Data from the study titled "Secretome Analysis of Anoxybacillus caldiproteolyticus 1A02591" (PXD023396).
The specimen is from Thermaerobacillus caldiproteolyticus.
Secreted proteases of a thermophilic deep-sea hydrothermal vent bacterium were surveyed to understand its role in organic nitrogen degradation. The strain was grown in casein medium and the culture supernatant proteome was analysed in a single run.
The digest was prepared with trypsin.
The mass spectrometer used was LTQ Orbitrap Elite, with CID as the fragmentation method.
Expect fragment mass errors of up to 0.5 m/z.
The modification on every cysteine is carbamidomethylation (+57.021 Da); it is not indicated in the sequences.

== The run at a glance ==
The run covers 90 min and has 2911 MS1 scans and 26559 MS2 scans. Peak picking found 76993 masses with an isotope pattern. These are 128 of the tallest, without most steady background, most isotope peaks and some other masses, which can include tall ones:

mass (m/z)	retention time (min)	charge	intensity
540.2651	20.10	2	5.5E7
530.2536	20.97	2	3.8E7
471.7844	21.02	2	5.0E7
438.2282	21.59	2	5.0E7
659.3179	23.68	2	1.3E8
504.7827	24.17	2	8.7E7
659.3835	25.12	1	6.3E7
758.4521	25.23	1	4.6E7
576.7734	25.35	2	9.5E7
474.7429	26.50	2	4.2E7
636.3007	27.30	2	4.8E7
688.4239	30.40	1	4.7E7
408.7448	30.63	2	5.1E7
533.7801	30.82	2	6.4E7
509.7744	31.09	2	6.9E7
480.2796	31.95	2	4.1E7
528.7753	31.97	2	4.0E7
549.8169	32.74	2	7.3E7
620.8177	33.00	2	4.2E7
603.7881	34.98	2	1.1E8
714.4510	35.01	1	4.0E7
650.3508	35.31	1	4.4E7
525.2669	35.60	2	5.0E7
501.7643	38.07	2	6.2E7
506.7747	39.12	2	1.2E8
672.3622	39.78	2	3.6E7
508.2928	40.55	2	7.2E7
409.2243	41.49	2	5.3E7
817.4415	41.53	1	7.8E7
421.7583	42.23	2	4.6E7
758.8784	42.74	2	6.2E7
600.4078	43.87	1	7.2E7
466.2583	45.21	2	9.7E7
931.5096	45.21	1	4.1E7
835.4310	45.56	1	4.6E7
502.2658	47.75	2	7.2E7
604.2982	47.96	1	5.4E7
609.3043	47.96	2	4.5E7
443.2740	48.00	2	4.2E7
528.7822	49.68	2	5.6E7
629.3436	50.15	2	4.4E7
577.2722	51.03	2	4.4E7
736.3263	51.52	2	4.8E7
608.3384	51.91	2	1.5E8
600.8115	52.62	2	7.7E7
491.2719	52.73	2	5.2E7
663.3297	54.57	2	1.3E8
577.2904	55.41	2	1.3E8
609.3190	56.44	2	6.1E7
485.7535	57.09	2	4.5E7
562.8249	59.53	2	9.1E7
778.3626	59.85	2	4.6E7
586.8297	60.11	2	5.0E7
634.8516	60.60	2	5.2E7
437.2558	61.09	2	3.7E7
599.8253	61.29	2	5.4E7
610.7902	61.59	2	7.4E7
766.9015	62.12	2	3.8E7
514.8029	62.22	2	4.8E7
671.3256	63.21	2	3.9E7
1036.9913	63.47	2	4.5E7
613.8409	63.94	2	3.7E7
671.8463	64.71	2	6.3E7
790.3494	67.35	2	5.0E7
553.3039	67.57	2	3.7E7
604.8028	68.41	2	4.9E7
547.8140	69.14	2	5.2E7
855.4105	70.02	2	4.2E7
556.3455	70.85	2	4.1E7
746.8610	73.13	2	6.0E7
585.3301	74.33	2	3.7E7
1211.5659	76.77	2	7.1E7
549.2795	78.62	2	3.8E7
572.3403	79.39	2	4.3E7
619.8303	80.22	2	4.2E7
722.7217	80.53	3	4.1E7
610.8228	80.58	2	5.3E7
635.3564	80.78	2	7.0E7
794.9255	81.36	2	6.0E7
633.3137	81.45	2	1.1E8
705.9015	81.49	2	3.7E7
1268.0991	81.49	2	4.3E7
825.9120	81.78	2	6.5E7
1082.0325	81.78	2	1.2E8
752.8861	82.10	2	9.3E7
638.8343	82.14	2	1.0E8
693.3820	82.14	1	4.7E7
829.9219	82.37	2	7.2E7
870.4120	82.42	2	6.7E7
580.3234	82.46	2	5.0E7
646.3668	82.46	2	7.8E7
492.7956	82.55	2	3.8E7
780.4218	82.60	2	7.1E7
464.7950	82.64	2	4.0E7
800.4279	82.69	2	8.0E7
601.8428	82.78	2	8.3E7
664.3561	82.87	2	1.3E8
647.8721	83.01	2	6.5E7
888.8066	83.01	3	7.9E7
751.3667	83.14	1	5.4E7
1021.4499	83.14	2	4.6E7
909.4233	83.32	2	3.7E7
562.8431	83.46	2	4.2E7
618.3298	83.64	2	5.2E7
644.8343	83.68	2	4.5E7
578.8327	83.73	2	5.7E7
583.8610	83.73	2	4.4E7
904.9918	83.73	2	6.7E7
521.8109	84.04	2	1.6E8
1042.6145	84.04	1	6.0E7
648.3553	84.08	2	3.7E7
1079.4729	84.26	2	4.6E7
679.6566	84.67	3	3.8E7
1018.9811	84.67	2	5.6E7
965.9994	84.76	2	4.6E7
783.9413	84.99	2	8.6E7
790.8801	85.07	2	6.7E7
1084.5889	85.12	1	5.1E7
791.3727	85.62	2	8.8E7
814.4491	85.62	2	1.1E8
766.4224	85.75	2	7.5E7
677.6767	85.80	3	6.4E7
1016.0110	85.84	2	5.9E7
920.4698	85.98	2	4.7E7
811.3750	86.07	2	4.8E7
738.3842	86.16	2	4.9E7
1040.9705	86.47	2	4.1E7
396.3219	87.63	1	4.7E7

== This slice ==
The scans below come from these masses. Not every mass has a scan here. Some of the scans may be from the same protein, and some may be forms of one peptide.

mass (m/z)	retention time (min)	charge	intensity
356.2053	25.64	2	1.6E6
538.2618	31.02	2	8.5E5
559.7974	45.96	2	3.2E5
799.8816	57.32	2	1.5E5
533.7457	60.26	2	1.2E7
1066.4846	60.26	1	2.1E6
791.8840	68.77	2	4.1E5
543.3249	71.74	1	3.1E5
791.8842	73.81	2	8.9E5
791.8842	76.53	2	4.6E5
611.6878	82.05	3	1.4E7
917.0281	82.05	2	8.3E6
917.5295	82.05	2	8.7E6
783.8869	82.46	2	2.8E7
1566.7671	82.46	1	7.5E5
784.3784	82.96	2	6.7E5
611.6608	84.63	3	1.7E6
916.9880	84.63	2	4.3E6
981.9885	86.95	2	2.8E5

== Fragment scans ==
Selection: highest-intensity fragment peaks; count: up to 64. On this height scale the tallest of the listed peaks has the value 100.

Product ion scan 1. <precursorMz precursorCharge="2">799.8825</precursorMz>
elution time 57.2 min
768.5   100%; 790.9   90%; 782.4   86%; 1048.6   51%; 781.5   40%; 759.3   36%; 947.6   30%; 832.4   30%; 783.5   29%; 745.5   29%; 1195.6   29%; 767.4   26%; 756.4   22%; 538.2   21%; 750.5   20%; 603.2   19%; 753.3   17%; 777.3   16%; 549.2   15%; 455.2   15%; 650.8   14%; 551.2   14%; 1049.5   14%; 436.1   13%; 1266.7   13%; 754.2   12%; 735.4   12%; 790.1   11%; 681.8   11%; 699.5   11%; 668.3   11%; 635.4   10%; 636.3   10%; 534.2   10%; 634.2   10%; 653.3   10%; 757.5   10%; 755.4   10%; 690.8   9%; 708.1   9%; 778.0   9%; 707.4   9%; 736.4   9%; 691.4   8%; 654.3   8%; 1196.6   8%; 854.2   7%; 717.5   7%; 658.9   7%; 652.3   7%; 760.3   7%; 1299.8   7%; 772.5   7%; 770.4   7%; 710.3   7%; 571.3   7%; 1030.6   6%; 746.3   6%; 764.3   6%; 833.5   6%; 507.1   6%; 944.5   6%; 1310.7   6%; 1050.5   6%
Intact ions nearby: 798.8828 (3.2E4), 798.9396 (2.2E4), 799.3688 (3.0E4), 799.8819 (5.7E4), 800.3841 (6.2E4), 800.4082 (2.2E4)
Proposed sequence: FANAM[+15.9949]TDSPVLM[+15.9949]AAK [0.99]
Matched peaks:
436.1 y4
534.2 b5-NH3
549.2 y5
551.2 b5
635.4 b6-NH3
652.3 b6
717.5 y14-H2O++
745.5 y7
746.3 y7 iso1
767.4 b7
790.9 precursor-H2O++
832.4 y8
833.5 y8 iso1
854.2 b8
947.6 y9
1030.6 y10-H2O
1048.6 y10
1049.5 y10 iso1
1050.5 b10
1195.6 y11
1196.6 y11 iso1
1266.7 y12
1310.7 b12

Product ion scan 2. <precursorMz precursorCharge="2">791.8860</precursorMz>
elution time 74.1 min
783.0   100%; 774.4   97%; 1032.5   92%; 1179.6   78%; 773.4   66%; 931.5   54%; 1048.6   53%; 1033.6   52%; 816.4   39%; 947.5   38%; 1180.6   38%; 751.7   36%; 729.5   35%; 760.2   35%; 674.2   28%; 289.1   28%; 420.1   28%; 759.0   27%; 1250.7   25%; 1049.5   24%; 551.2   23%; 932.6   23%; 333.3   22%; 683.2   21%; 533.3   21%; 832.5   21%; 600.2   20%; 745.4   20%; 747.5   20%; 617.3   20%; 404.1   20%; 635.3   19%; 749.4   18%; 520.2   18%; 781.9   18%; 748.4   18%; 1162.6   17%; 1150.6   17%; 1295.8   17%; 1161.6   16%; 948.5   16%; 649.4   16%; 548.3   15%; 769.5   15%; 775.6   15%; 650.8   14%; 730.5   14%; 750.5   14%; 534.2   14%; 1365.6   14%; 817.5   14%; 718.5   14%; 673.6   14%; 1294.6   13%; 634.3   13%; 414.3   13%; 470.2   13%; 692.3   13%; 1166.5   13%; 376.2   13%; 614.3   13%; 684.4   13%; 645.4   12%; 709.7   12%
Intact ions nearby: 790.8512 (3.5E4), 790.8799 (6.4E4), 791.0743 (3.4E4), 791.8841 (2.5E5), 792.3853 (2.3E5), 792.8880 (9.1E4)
Compared with scan 1, the neutral mass is about 15.99 Da lighter. Shared peaks include scan 1's b5. Shifted by that mass: that scan's b12 to 1294.6, y4 to 420.1, y7 to 729.5, y8 to 816.4, y9 to 931.5.
Proposed sequence: FANAM[+15.9949]TDSPVLMAAK [0.99]
Matched peaks:
289.1 y3
333.3 b3
376.2 a4
404.1 b4
420.1 y4
533.3 y5 or b5-H2O
551.2 b5
614.3 y6-H2O
634.3 b6-H2O
635.3 b6-NH3
718.5 y14++
729.5 y7
730.5 y7 iso1
749.4 b7-H2O
783.0 precursor-H2O++
816.4 y8
817.5 y8 iso1
931.5 y9
932.6 y9 iso1
1032.5 y10
1033.6 y10 iso1
1161.6 y11-H2O
1162.6 y11-NH3
1179.6 y11
1180.6 y11 iso1
1250.7 y12
1294.6 b12
1365.6 b13

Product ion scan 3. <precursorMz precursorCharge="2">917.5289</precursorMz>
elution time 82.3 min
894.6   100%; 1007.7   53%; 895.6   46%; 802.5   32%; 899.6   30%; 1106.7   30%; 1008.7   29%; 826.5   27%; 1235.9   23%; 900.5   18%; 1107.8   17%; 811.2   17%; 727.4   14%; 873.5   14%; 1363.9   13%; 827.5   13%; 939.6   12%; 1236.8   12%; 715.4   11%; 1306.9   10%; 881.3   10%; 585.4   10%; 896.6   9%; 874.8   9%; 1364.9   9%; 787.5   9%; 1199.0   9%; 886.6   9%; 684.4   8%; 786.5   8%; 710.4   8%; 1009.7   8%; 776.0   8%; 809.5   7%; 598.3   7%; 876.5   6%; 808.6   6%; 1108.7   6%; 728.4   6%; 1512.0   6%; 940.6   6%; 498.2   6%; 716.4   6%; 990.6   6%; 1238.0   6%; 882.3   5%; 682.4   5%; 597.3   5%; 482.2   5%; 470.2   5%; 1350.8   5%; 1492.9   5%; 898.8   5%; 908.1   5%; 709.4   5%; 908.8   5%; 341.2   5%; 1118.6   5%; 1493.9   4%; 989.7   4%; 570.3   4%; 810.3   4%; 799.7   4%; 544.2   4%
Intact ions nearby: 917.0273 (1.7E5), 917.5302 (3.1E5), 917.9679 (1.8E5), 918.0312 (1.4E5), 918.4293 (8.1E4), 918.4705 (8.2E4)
Proposed sequence: LVQEGAEVLPIVTHTVK at M+1 [0.99]
Matched peaks:
341.2 b3
470.2 b4
585.4 y5
598.3 b6
682.4 y13++
684.4 y6
709.4 b7-H2O
710.4 b7-NH3
727.4 b7
728.4 b7 iso1
808.6 b8-H2O
809.5 b8-NH3
811.2 y15++
826.5 b8
827.5 b8 iso1
894.6 y8
895.6 y8 iso1
908.1 precursor-H2O++
939.6 b9
940.6 b9 iso1
989.7 y9-H2O
990.6 y9-NH3
1007.7 y9
1008.7 y9 iso1
1106.7 y10
1107.8 y10 iso1
1235.9 y11
1236.8 y11 iso1
1306.9 y12
1363.9 y13
1364.9 y13 iso1
1492.9 y14
1493.9 y14 iso1

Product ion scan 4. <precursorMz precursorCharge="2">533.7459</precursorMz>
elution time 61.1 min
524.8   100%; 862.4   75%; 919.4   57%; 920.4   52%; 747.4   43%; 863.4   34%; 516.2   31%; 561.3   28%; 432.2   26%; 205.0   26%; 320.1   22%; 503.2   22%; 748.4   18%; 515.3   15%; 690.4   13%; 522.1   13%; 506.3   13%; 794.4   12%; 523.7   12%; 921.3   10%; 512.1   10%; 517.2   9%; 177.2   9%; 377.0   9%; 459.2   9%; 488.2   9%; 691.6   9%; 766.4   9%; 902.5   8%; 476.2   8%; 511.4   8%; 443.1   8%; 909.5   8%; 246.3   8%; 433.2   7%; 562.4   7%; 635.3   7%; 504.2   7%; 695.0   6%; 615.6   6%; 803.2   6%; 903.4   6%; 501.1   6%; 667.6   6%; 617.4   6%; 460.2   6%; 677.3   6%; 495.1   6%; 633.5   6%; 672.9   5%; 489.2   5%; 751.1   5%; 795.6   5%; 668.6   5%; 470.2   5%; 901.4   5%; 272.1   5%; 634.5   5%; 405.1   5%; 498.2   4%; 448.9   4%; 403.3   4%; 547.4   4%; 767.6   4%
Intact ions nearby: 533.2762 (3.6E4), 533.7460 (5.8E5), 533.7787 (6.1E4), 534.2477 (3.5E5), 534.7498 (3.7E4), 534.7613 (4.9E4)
Proposed sequence: FGDGEEWVK [0.99]
Matched peaks:
177.2 a2
205.0 b2
246.3 y2
320.1 b3
377.0 b4
432.2 y3
433.2 y3 iso1
488.2 b5-H2O
506.3 b5
524.8 precursor-H2O++
561.3 y4
562.4 y4 iso1
635.3 b6
690.4 y5
747.4 y6
748.4 y6 iso1
803.2 b7-H2O
862.4 y7
863.4 y7 iso1
901.4 y8-H2O
919.4 y8

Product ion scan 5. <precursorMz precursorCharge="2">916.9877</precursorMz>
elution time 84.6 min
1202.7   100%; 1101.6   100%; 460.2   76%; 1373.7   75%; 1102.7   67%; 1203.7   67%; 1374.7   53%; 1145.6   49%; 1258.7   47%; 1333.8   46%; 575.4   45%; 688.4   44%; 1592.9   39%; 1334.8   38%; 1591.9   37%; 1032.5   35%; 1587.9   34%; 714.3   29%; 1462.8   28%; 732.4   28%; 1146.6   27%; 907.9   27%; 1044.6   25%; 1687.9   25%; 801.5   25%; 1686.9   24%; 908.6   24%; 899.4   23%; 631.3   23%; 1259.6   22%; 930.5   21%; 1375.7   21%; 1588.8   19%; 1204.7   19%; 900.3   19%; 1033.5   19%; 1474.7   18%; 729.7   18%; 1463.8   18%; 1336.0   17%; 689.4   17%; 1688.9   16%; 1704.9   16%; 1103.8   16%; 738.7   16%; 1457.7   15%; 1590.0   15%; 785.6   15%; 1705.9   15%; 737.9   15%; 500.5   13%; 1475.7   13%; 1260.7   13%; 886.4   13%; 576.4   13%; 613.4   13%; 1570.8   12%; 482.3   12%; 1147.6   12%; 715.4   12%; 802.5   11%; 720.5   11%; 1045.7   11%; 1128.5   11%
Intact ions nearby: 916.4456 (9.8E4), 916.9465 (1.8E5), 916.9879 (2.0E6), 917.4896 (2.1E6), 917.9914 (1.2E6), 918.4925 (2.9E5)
Proposed sequence: KLEEMTGNEIIDTIVK [0.99]
Matched peaks:
460.2 y4
482.3 b4-H2O
575.4 y5
576.4 y5 iso1
613.4 b5-H2O
631.3 b5
688.4 y6
689.4 y6 iso1
714.3 b6-H2O
732.4 b6
737.9 b13++
801.5 y7
802.5 y7 iso1
886.4 b8-NH3
907.9 precursor-H2O++
930.5 y8
1032.5 b9
1033.5 b9 iso1
1044.6 y9
1045.7 y9 iso1
1101.6 y10
1102.7 y10 iso1
1128.5 b10-NH3
1145.6 b10
1146.6 b10 iso1
1202.7 y11
1203.7 y11 iso1
1258.7 b11
1259.6 b11 iso1
1333.8 y12
1334.8 y12 iso1
1373.7 b12
1374.7 b12 iso1
1457.7 b13-NH3
1462.8 y13
1463.8 y13 iso1
1474.7 b13
1475.7 b13 iso1
1570.8 b14-NH3
1587.9 b14
1588.8 b14 iso1
1591.9 y14
1592.9 y14 iso1
1686.9 b15
1704.9 y15
1705.9 y15 iso1

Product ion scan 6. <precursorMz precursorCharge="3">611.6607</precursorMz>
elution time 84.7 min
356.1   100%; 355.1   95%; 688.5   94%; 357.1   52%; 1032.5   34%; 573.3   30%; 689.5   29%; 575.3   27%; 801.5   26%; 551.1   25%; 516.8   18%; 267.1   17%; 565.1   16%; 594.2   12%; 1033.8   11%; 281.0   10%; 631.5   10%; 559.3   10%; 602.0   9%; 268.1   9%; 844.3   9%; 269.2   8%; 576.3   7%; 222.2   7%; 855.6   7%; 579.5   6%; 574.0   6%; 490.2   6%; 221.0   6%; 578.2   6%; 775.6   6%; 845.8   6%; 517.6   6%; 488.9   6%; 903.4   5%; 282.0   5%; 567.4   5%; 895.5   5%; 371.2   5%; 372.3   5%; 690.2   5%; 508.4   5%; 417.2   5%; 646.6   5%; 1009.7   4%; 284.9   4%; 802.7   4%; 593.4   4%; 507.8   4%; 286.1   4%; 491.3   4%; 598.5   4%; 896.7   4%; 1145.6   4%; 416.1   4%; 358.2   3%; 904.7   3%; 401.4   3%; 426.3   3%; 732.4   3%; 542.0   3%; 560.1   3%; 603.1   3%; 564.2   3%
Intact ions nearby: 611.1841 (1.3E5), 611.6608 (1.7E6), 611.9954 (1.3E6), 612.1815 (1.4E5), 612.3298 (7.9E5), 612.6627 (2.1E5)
The same neutral mass as scan 5, at another charge and at about the same time. The peaks in common include that scan's b5, b6, b9, b10, y5, y6 and y7.
Proposed sequence: KLEEMTGNEIIDTIVK [0.99]
Matched peaks:
371.2 b3
401.4 y7++
516.8 b9++
573.3 b10++
575.3 y5
576.3 y5 iso1
602.0 y11++
631.5 b5
688.5 y6
689.5 y6 iso1
732.4 b6
801.5 y7
802.7 y7 iso1
903.4 b8
1032.5 b9
1145.6 b10

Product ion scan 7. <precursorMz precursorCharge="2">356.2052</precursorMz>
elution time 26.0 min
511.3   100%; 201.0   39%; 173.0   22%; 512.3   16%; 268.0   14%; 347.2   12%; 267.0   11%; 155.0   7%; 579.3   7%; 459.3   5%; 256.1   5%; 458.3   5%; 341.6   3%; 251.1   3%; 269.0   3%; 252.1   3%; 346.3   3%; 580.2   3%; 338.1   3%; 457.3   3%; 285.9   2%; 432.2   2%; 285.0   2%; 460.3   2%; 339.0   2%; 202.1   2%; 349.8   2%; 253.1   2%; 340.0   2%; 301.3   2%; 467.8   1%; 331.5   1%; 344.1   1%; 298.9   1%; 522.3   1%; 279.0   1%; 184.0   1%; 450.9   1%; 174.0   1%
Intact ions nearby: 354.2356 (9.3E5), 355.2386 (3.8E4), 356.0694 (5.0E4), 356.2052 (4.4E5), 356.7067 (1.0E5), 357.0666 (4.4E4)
Proposed sequence: none found

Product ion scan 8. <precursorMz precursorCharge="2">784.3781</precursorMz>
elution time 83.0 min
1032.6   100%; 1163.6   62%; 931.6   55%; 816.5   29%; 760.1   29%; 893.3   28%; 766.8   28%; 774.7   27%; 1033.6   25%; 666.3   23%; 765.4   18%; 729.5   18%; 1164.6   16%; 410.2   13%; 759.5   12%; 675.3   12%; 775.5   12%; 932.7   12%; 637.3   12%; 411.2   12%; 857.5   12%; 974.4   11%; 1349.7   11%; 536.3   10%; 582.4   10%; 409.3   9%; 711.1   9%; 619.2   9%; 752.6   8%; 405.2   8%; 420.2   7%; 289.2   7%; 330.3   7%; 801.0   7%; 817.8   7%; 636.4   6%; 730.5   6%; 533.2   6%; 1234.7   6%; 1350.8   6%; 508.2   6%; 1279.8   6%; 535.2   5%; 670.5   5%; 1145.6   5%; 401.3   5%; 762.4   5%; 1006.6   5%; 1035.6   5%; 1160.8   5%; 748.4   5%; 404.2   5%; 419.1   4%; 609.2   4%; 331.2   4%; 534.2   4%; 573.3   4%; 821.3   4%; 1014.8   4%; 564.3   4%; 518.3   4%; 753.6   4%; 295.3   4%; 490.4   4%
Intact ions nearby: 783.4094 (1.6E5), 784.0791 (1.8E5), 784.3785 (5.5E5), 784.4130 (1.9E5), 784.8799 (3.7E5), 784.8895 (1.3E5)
Relative to scan 2, this peptide measures about 15.02 Da lighter. Recurring here: scan 2's y3, y4, y7, y8, y9 and y10. Shifted by that mass, divided by the ion's charge: that scan's b5 to 536.3, y14++ to 711.1.
Proposed sequence: FAN[+0.9840]AMTDSPVLMAAK [0.98]
Matched peaks:
289.2 y3
405.2 b4
420.2 y4
508.2 a5
518.3 b5-H2O
533.2 y5
536.3 b5
582.4 y11++
619.2 b6-H2O
637.3 b6
675.3 y13++
711.1 y14++
729.5 y7
730.5 y7 iso1
816.5 y8
821.3 b8-H2O
931.6 y9
932.7 y9 iso1
1032.6 y10
1033.6 y10 iso1
1035.6 b10
1145.6 y11-H2O
1163.6 y11
1164.6 y11 iso1
1234.7 y12
1349.7 y13
1350.8 y13 iso1

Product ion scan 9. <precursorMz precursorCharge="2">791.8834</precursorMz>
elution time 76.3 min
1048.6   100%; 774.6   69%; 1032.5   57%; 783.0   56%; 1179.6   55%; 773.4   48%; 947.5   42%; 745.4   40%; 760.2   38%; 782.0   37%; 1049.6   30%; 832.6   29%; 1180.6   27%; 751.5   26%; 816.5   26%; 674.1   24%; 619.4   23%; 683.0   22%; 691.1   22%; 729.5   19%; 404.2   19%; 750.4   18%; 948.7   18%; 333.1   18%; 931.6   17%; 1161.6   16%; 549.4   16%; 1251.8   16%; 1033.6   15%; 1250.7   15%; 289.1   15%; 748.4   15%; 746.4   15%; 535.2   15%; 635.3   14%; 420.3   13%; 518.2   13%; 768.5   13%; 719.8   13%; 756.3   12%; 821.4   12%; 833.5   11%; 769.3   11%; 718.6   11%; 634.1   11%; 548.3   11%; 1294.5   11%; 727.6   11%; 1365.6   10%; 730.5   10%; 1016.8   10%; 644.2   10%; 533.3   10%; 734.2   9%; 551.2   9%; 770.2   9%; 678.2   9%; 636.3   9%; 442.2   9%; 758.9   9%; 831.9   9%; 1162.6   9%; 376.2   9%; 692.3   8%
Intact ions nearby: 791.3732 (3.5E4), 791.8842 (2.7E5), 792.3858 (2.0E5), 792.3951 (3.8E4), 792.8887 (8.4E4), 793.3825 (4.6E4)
The same precursor as scan 2, but 2 min later. A modification may sit on another residue here, which would move the fragments between the two sites. Shared peaks include scan 2's b3, b4, b12, b13, y3, y11, y12 and y14++.
Proposed sequence: FANAMTDSPVLM[+15.9949]AAK [0.80]; alternatively FANAMTDSP[+15.9949]VLMAAK [0.15]
Positional isomers that this scan does not fully resolve.
Matched peaks (best match):
289.1 y3
333.1 b3
376.2 a4
404.2 b4
518.2 b5-NH3
535.2 b5
549.4 y5
636.3 b6
683.0 y13++
718.6 y14++
734.2 b7-NH3
745.4 y7
746.4 y7 iso1
783.0 precursor-H2O++
821.4 b8-NH3
832.6 y8
833.5 y8 iso1
947.5 y9
1048.6 y10
1049.6 y10 iso1
1161.6 y11-H2O
1162.6 y11-H2O iso1
1179.6 y11
1180.6 y11 iso1
1250.7 y12
1294.5 b12
1365.6 b13

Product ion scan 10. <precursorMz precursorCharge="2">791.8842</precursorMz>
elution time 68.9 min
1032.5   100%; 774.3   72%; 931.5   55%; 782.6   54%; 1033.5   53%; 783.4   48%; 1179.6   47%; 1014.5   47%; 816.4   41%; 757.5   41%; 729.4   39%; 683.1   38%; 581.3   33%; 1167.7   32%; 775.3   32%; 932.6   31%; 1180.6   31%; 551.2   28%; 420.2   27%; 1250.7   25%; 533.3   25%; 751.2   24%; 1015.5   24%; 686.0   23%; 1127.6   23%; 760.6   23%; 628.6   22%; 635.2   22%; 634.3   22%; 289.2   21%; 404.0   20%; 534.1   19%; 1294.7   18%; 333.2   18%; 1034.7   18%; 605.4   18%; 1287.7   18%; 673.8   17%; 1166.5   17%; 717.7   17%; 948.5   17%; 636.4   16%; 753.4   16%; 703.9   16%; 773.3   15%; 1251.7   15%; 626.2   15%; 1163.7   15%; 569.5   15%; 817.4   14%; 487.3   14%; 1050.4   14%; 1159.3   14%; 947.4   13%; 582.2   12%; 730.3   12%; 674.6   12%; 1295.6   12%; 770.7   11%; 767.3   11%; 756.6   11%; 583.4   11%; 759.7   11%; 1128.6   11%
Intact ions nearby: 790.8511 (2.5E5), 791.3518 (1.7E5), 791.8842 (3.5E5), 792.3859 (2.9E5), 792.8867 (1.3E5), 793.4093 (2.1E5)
Same precursor as scan 2, but 5 min earlier. The peaks in common include that scan's y3, y4, y7, y8, y9, y10, y11 and y12.
Proposed sequence: FANAM[+15.9949]TDSPVLMAAK [0.99]
Matched peaks:
289.2 y3
333.2 b3
404.0 b4
420.2 y4
533.3 y5
551.2 b5
634.3 b6-H2O
635.2 b6-NH3
683.1 y13++
729.4 y7
730.3 y7 iso1
767.3 b7
782.6 precursor-H2O++
816.4 y8
817.4 y8 iso1
931.5 y9
932.6 y9 iso1
1032.5 y10
1033.5 y10 iso1
1050.4 b10
1179.6 y11
1180.6 y11 iso1
1250.7 y12
1251.7 y12 iso1
1294.7 b12
1295.6 b12 iso1

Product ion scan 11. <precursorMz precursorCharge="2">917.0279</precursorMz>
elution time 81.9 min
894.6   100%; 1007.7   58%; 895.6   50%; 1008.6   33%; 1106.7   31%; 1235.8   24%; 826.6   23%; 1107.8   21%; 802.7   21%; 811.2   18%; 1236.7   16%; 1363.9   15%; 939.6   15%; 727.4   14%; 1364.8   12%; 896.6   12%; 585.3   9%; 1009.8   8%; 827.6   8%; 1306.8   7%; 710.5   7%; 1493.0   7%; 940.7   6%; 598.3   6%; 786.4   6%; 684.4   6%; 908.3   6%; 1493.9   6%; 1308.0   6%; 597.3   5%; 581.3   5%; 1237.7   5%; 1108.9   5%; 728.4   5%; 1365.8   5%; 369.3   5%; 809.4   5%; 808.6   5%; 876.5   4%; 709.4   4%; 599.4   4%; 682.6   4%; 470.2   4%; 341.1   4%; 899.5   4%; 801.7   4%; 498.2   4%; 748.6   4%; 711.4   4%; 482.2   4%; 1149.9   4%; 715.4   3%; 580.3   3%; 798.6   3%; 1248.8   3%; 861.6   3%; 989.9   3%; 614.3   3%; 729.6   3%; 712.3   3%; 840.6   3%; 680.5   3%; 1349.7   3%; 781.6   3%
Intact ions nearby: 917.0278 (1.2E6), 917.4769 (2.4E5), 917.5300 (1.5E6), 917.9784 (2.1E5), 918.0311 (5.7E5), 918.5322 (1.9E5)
Proposed sequence: LVQEGAEVLPIVTHTVK [0.99]
Matched peaks:
341.1 b3
470.2 b4
580.3 b6-H2O
581.3 b6-NH3
585.3 y5
598.3 b6
682.6 y13++
684.4 y6
709.4 b7-H2O
710.5 b7-NH3
711.4 b7-NH3 iso1
727.4 b7
728.4 b7 iso1
808.6 b8-H2O
809.4 b8-NH3
811.2 y15++
826.6 b8
827.6 b8 iso1
876.5 y8-H2O
894.6 y8
895.6 y8 iso1
939.6 b9
940.7 b9 iso1
1007.7 y9
1008.6 y9 iso1
1106.7 y10
1107.8 y10 iso1
1235.8 y11
1236.7 y11 iso1
1248.8 b12
1306.8 y12
1308.0 y12 iso1
1349.7 b13
1363.9 y13
1364.8 y13 iso1
1493.0 y14
1493.9 y14 iso1

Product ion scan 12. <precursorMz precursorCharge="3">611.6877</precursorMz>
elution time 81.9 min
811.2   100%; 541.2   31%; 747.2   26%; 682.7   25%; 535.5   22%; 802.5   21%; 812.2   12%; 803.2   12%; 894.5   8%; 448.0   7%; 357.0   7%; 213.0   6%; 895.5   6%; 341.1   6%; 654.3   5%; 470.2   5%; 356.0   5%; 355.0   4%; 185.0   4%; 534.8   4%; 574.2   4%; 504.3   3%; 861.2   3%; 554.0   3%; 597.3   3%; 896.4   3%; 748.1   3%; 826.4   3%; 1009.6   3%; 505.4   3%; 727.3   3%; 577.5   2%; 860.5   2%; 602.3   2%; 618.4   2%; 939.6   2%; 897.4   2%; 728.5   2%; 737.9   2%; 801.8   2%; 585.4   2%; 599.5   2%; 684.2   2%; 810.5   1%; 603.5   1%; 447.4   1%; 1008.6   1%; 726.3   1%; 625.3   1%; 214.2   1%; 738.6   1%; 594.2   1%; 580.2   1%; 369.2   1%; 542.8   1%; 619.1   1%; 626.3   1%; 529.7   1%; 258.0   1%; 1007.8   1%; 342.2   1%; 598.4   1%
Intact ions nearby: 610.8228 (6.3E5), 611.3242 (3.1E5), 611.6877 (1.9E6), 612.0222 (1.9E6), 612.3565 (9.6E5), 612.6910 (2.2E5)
Same neutral mass as scan 11, in a different charge state and at about the same time. Shared peaks include that scan's b3, b7, b8, y8, y13++ and y15++.
Proposed sequence: LVQEGAEVLPIVTHTVK [0.99]
Matched peaks:
185.0 a2
213.0 b2
341.1 b3
448.0 y8++
504.3 y9++
541.2 y15+++
554.0 y10++
682.7 y13++
727.3 b7
747.2 y14++
811.2 y15++
826.4 b8
860.5 y16++
894.5 y8
895.5 y8 iso1

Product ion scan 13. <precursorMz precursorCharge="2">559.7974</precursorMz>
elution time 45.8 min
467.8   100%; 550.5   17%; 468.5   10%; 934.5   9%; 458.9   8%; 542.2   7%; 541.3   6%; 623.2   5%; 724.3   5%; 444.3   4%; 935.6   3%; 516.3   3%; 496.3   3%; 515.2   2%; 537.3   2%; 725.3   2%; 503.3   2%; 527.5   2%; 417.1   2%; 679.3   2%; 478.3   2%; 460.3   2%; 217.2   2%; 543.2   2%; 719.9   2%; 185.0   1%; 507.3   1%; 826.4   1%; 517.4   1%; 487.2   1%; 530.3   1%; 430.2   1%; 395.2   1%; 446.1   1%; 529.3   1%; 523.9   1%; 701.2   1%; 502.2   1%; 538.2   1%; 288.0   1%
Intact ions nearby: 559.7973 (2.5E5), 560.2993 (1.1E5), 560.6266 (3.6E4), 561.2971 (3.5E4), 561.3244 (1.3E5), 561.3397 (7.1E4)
Proposed sequence: IAPLTGNSMSK [0.80]
Matched peaks:
458.9 y9-H2O++
467.8 y9++
496.3 b5
550.5 precursor-H2O++
623.2 y6
724.3 y7
725.3 y7 iso1
934.5 y9
935.6 y9 iso1

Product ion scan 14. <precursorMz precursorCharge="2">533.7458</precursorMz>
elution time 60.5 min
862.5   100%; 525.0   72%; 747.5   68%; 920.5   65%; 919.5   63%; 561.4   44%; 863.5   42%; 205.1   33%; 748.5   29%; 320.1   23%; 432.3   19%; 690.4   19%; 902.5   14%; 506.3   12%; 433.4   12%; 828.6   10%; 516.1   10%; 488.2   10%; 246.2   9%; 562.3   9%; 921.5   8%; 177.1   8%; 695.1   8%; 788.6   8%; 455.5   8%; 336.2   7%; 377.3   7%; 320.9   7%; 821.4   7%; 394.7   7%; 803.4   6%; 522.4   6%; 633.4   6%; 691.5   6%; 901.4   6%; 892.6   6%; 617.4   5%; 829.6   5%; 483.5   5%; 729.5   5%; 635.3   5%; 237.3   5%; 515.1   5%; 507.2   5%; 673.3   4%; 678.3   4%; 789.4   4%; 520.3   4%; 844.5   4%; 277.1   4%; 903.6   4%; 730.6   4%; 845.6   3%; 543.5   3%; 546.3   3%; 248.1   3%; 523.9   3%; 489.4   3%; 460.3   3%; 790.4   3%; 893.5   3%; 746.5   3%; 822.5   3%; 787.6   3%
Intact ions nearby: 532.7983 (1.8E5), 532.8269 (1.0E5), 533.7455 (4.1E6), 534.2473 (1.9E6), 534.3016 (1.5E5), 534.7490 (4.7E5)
The same precursor as scan 4. The peaks in common include that scan's b6, y2, y3, y4, y5, y6, y7 and y8.
Proposed sequence: FGDGEEWVK [0.99]
Matched peaks:
177.1 a2
205.1 b2
246.2 y2
320.1 b3
377.3 b4
432.3 y3
460.3 y8++
488.2 b5-H2O
489.4 b5-H2O iso1
506.3 b5
507.2 b5 iso1
525.0 precursor-H2O++
561.4 y4
562.3 y4 iso1
635.3 b6
690.4 y5
691.5 y5 iso1
747.5 y6
748.5 y6 iso1
803.4 b7-H2O
821.4 b7
822.5 b7 iso1
844.5 y7-H2O
862.5 y7
863.5 y7 iso1
901.4 y8-H2O
902.5 y8-NH3 or b8-H2O
919.5 y8
920.5 b8
921.5 b8 iso1

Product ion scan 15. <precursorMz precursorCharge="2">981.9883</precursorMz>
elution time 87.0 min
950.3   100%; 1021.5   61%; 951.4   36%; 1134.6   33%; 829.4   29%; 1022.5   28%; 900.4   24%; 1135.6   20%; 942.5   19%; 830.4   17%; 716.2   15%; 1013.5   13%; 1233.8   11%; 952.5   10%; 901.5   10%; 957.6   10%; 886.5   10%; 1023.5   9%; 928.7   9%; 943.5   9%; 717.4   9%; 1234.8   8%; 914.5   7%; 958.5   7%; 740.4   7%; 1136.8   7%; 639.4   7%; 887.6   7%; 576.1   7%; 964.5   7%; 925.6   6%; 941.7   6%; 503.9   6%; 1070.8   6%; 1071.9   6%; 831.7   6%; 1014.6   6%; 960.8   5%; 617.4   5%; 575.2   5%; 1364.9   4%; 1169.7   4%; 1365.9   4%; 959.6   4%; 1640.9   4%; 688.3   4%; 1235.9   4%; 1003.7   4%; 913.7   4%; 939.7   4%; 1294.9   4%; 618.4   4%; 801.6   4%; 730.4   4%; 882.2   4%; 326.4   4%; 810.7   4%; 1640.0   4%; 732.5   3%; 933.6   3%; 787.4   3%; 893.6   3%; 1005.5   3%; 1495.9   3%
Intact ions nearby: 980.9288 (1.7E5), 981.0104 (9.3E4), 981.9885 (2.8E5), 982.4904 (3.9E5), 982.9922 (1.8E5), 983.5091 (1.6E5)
Proposed sequence: IPLDCMVIAPLTGNSM[+15.9949]SK [0.99]
Matched peaks:
617.4 y12++
639.4 y6
730.4 b6
740.4 y7
829.4 b7
830.4 b7 iso1
914.5 a8
925.6 y17++
942.5 b8
943.5 b8 iso1
950.3 y9
951.4 y9 iso1
1013.5 b9
1014.6 b9 iso1
1021.5 y10
1022.5 y10 iso1
1134.6 y11
1135.6 y11 iso1
1233.8 y12
1234.8 y12 iso1
1495.9 b14

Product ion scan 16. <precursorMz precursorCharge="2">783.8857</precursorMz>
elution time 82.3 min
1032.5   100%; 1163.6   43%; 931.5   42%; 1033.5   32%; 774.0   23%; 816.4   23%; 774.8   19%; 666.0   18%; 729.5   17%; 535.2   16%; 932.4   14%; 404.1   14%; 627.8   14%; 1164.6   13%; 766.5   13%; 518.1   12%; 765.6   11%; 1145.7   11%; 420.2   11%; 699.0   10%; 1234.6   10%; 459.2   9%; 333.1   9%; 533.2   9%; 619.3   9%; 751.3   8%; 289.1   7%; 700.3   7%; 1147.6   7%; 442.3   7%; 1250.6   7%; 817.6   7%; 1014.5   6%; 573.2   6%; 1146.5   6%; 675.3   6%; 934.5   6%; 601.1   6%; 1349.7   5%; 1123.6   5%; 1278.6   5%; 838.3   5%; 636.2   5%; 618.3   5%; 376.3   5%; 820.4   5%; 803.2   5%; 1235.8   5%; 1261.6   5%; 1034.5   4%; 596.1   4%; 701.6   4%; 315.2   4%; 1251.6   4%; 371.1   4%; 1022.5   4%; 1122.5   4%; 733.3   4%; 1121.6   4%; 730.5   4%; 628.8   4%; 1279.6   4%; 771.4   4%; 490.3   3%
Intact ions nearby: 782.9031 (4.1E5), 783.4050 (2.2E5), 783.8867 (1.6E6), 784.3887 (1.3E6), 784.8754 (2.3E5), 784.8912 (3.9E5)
Compared with scan 8, this peptide measures about 0.98 Da lighter. Recurring here: scan 8's y4, y5, y7, y8, y9, y10, y11 and y12.
Proposed sequence: FANAMTDSPVLMAAK [0.99]
Matched peaks:
289.1 y3
315.2 b3-H2O
333.1 b3
376.3 a4
404.1 b4
420.2 y4
518.1 b5-NH3
533.2 y5
535.2 b5
618.3 b6-H2O
619.3 b6-NH3
636.2 b6
666.0 y13-H2O++
729.5 y7
730.5 y7 iso1
733.3 b7-H2O
751.3 b7
816.4 y8
817.6 y8 iso1
820.4 b8-H2O
838.3 b8
931.5 y9
932.4 y9 iso1
1014.5 y10-H2O
1032.5 y10
1033.5 y10 iso1
1147.6 b11
1163.6 y11
1164.6 y11 iso1
1234.6 y12
1235.8 y12 iso1
1250.6 a12
1261.6 b12-NH3
1278.6 b12
1279.6 b12 iso1
1349.7 b13

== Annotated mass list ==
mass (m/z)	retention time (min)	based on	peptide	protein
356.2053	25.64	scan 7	unknown	-
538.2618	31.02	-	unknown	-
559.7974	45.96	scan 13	IAPLTGNSMSK (uncertain)	Dipicolinate synthase subunit B (A0A7W0BZB1), if the peptide is right
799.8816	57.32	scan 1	FANAM[+15.9949]TDSPVLM[+15.9949]AAK	Dipicolinate synthase subunit B (A0A7W0BZB1)
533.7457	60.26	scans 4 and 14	FGDGEEWVK	Dipicolinate synthase subunit B (A0A7W0BZB1)
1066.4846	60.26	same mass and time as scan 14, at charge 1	FGDGEEWVK	Dipicolinate synthase subunit B (A0A7W0BZB1)
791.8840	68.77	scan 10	FANAM[+15.9949]TDSPVLMAAK	Dipicolinate synthase subunit B (A0A7W0BZB1)
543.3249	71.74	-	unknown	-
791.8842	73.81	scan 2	FANAM[+15.9949]TDSPVLMAAK	Dipicolinate synthase subunit B (A0A7W0BZB1)
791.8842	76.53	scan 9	FANAMTDSPVLM[+15.9949]AAK (site uncertain)	Dipicolinate synthase subunit B (A0A7W0BZB1)
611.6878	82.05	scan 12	LVQEGAEVLPIVTHTVK	Dipicolinate synthase subunit B (A0A7W0BZB1)
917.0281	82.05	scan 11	LVQEGAEVLPIVTHTVK	Dipicolinate synthase subunit B (A0A7W0BZB1)
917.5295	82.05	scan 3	LVQEGAEVLPIVTHTVK at M+1	Dipicolinate synthase subunit B (A0A7W0BZB1)
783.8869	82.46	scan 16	FANAMTDSPVLMAAK	Dipicolinate synthase subunit B (A0A7W0BZB1)
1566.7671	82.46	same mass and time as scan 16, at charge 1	FANAMTDSPVLMAAK	Dipicolinate synthase subunit B (A0A7W0BZB1)
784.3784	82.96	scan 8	FAN[+0.9840]AMTDSPVLMAAK	Dipicolinate synthase subunit B (A0A7W0BZB1)
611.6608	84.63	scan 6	KLEEMTGNEIIDTIVK	Dipicolinate synthase subunit B (A0A7W0BZB1)
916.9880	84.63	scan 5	KLEEMTGNEIIDTIVK	Dipicolinate synthase subunit B (A0A7W0BZB1)
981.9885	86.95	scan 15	IPLDCMVIAPLTGNSM[+15.9949]SK	Dipicolinate synthase subunit B (A0A7W0BZB1)

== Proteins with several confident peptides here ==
- Scans 1, 2, 3, 4, 5, 6, 8, 9, 10, 11, 12, 14, 15 and 16: 5 peptides of Dipicolinate synthase subunit B (HNR31_000709, A0A7W0BZB1, Thermaerobacillus caldiproteolyticus). These scans cover residues 29-45, 51-75 and 83-115 of its 199 residues. Scan 13 may belong here too.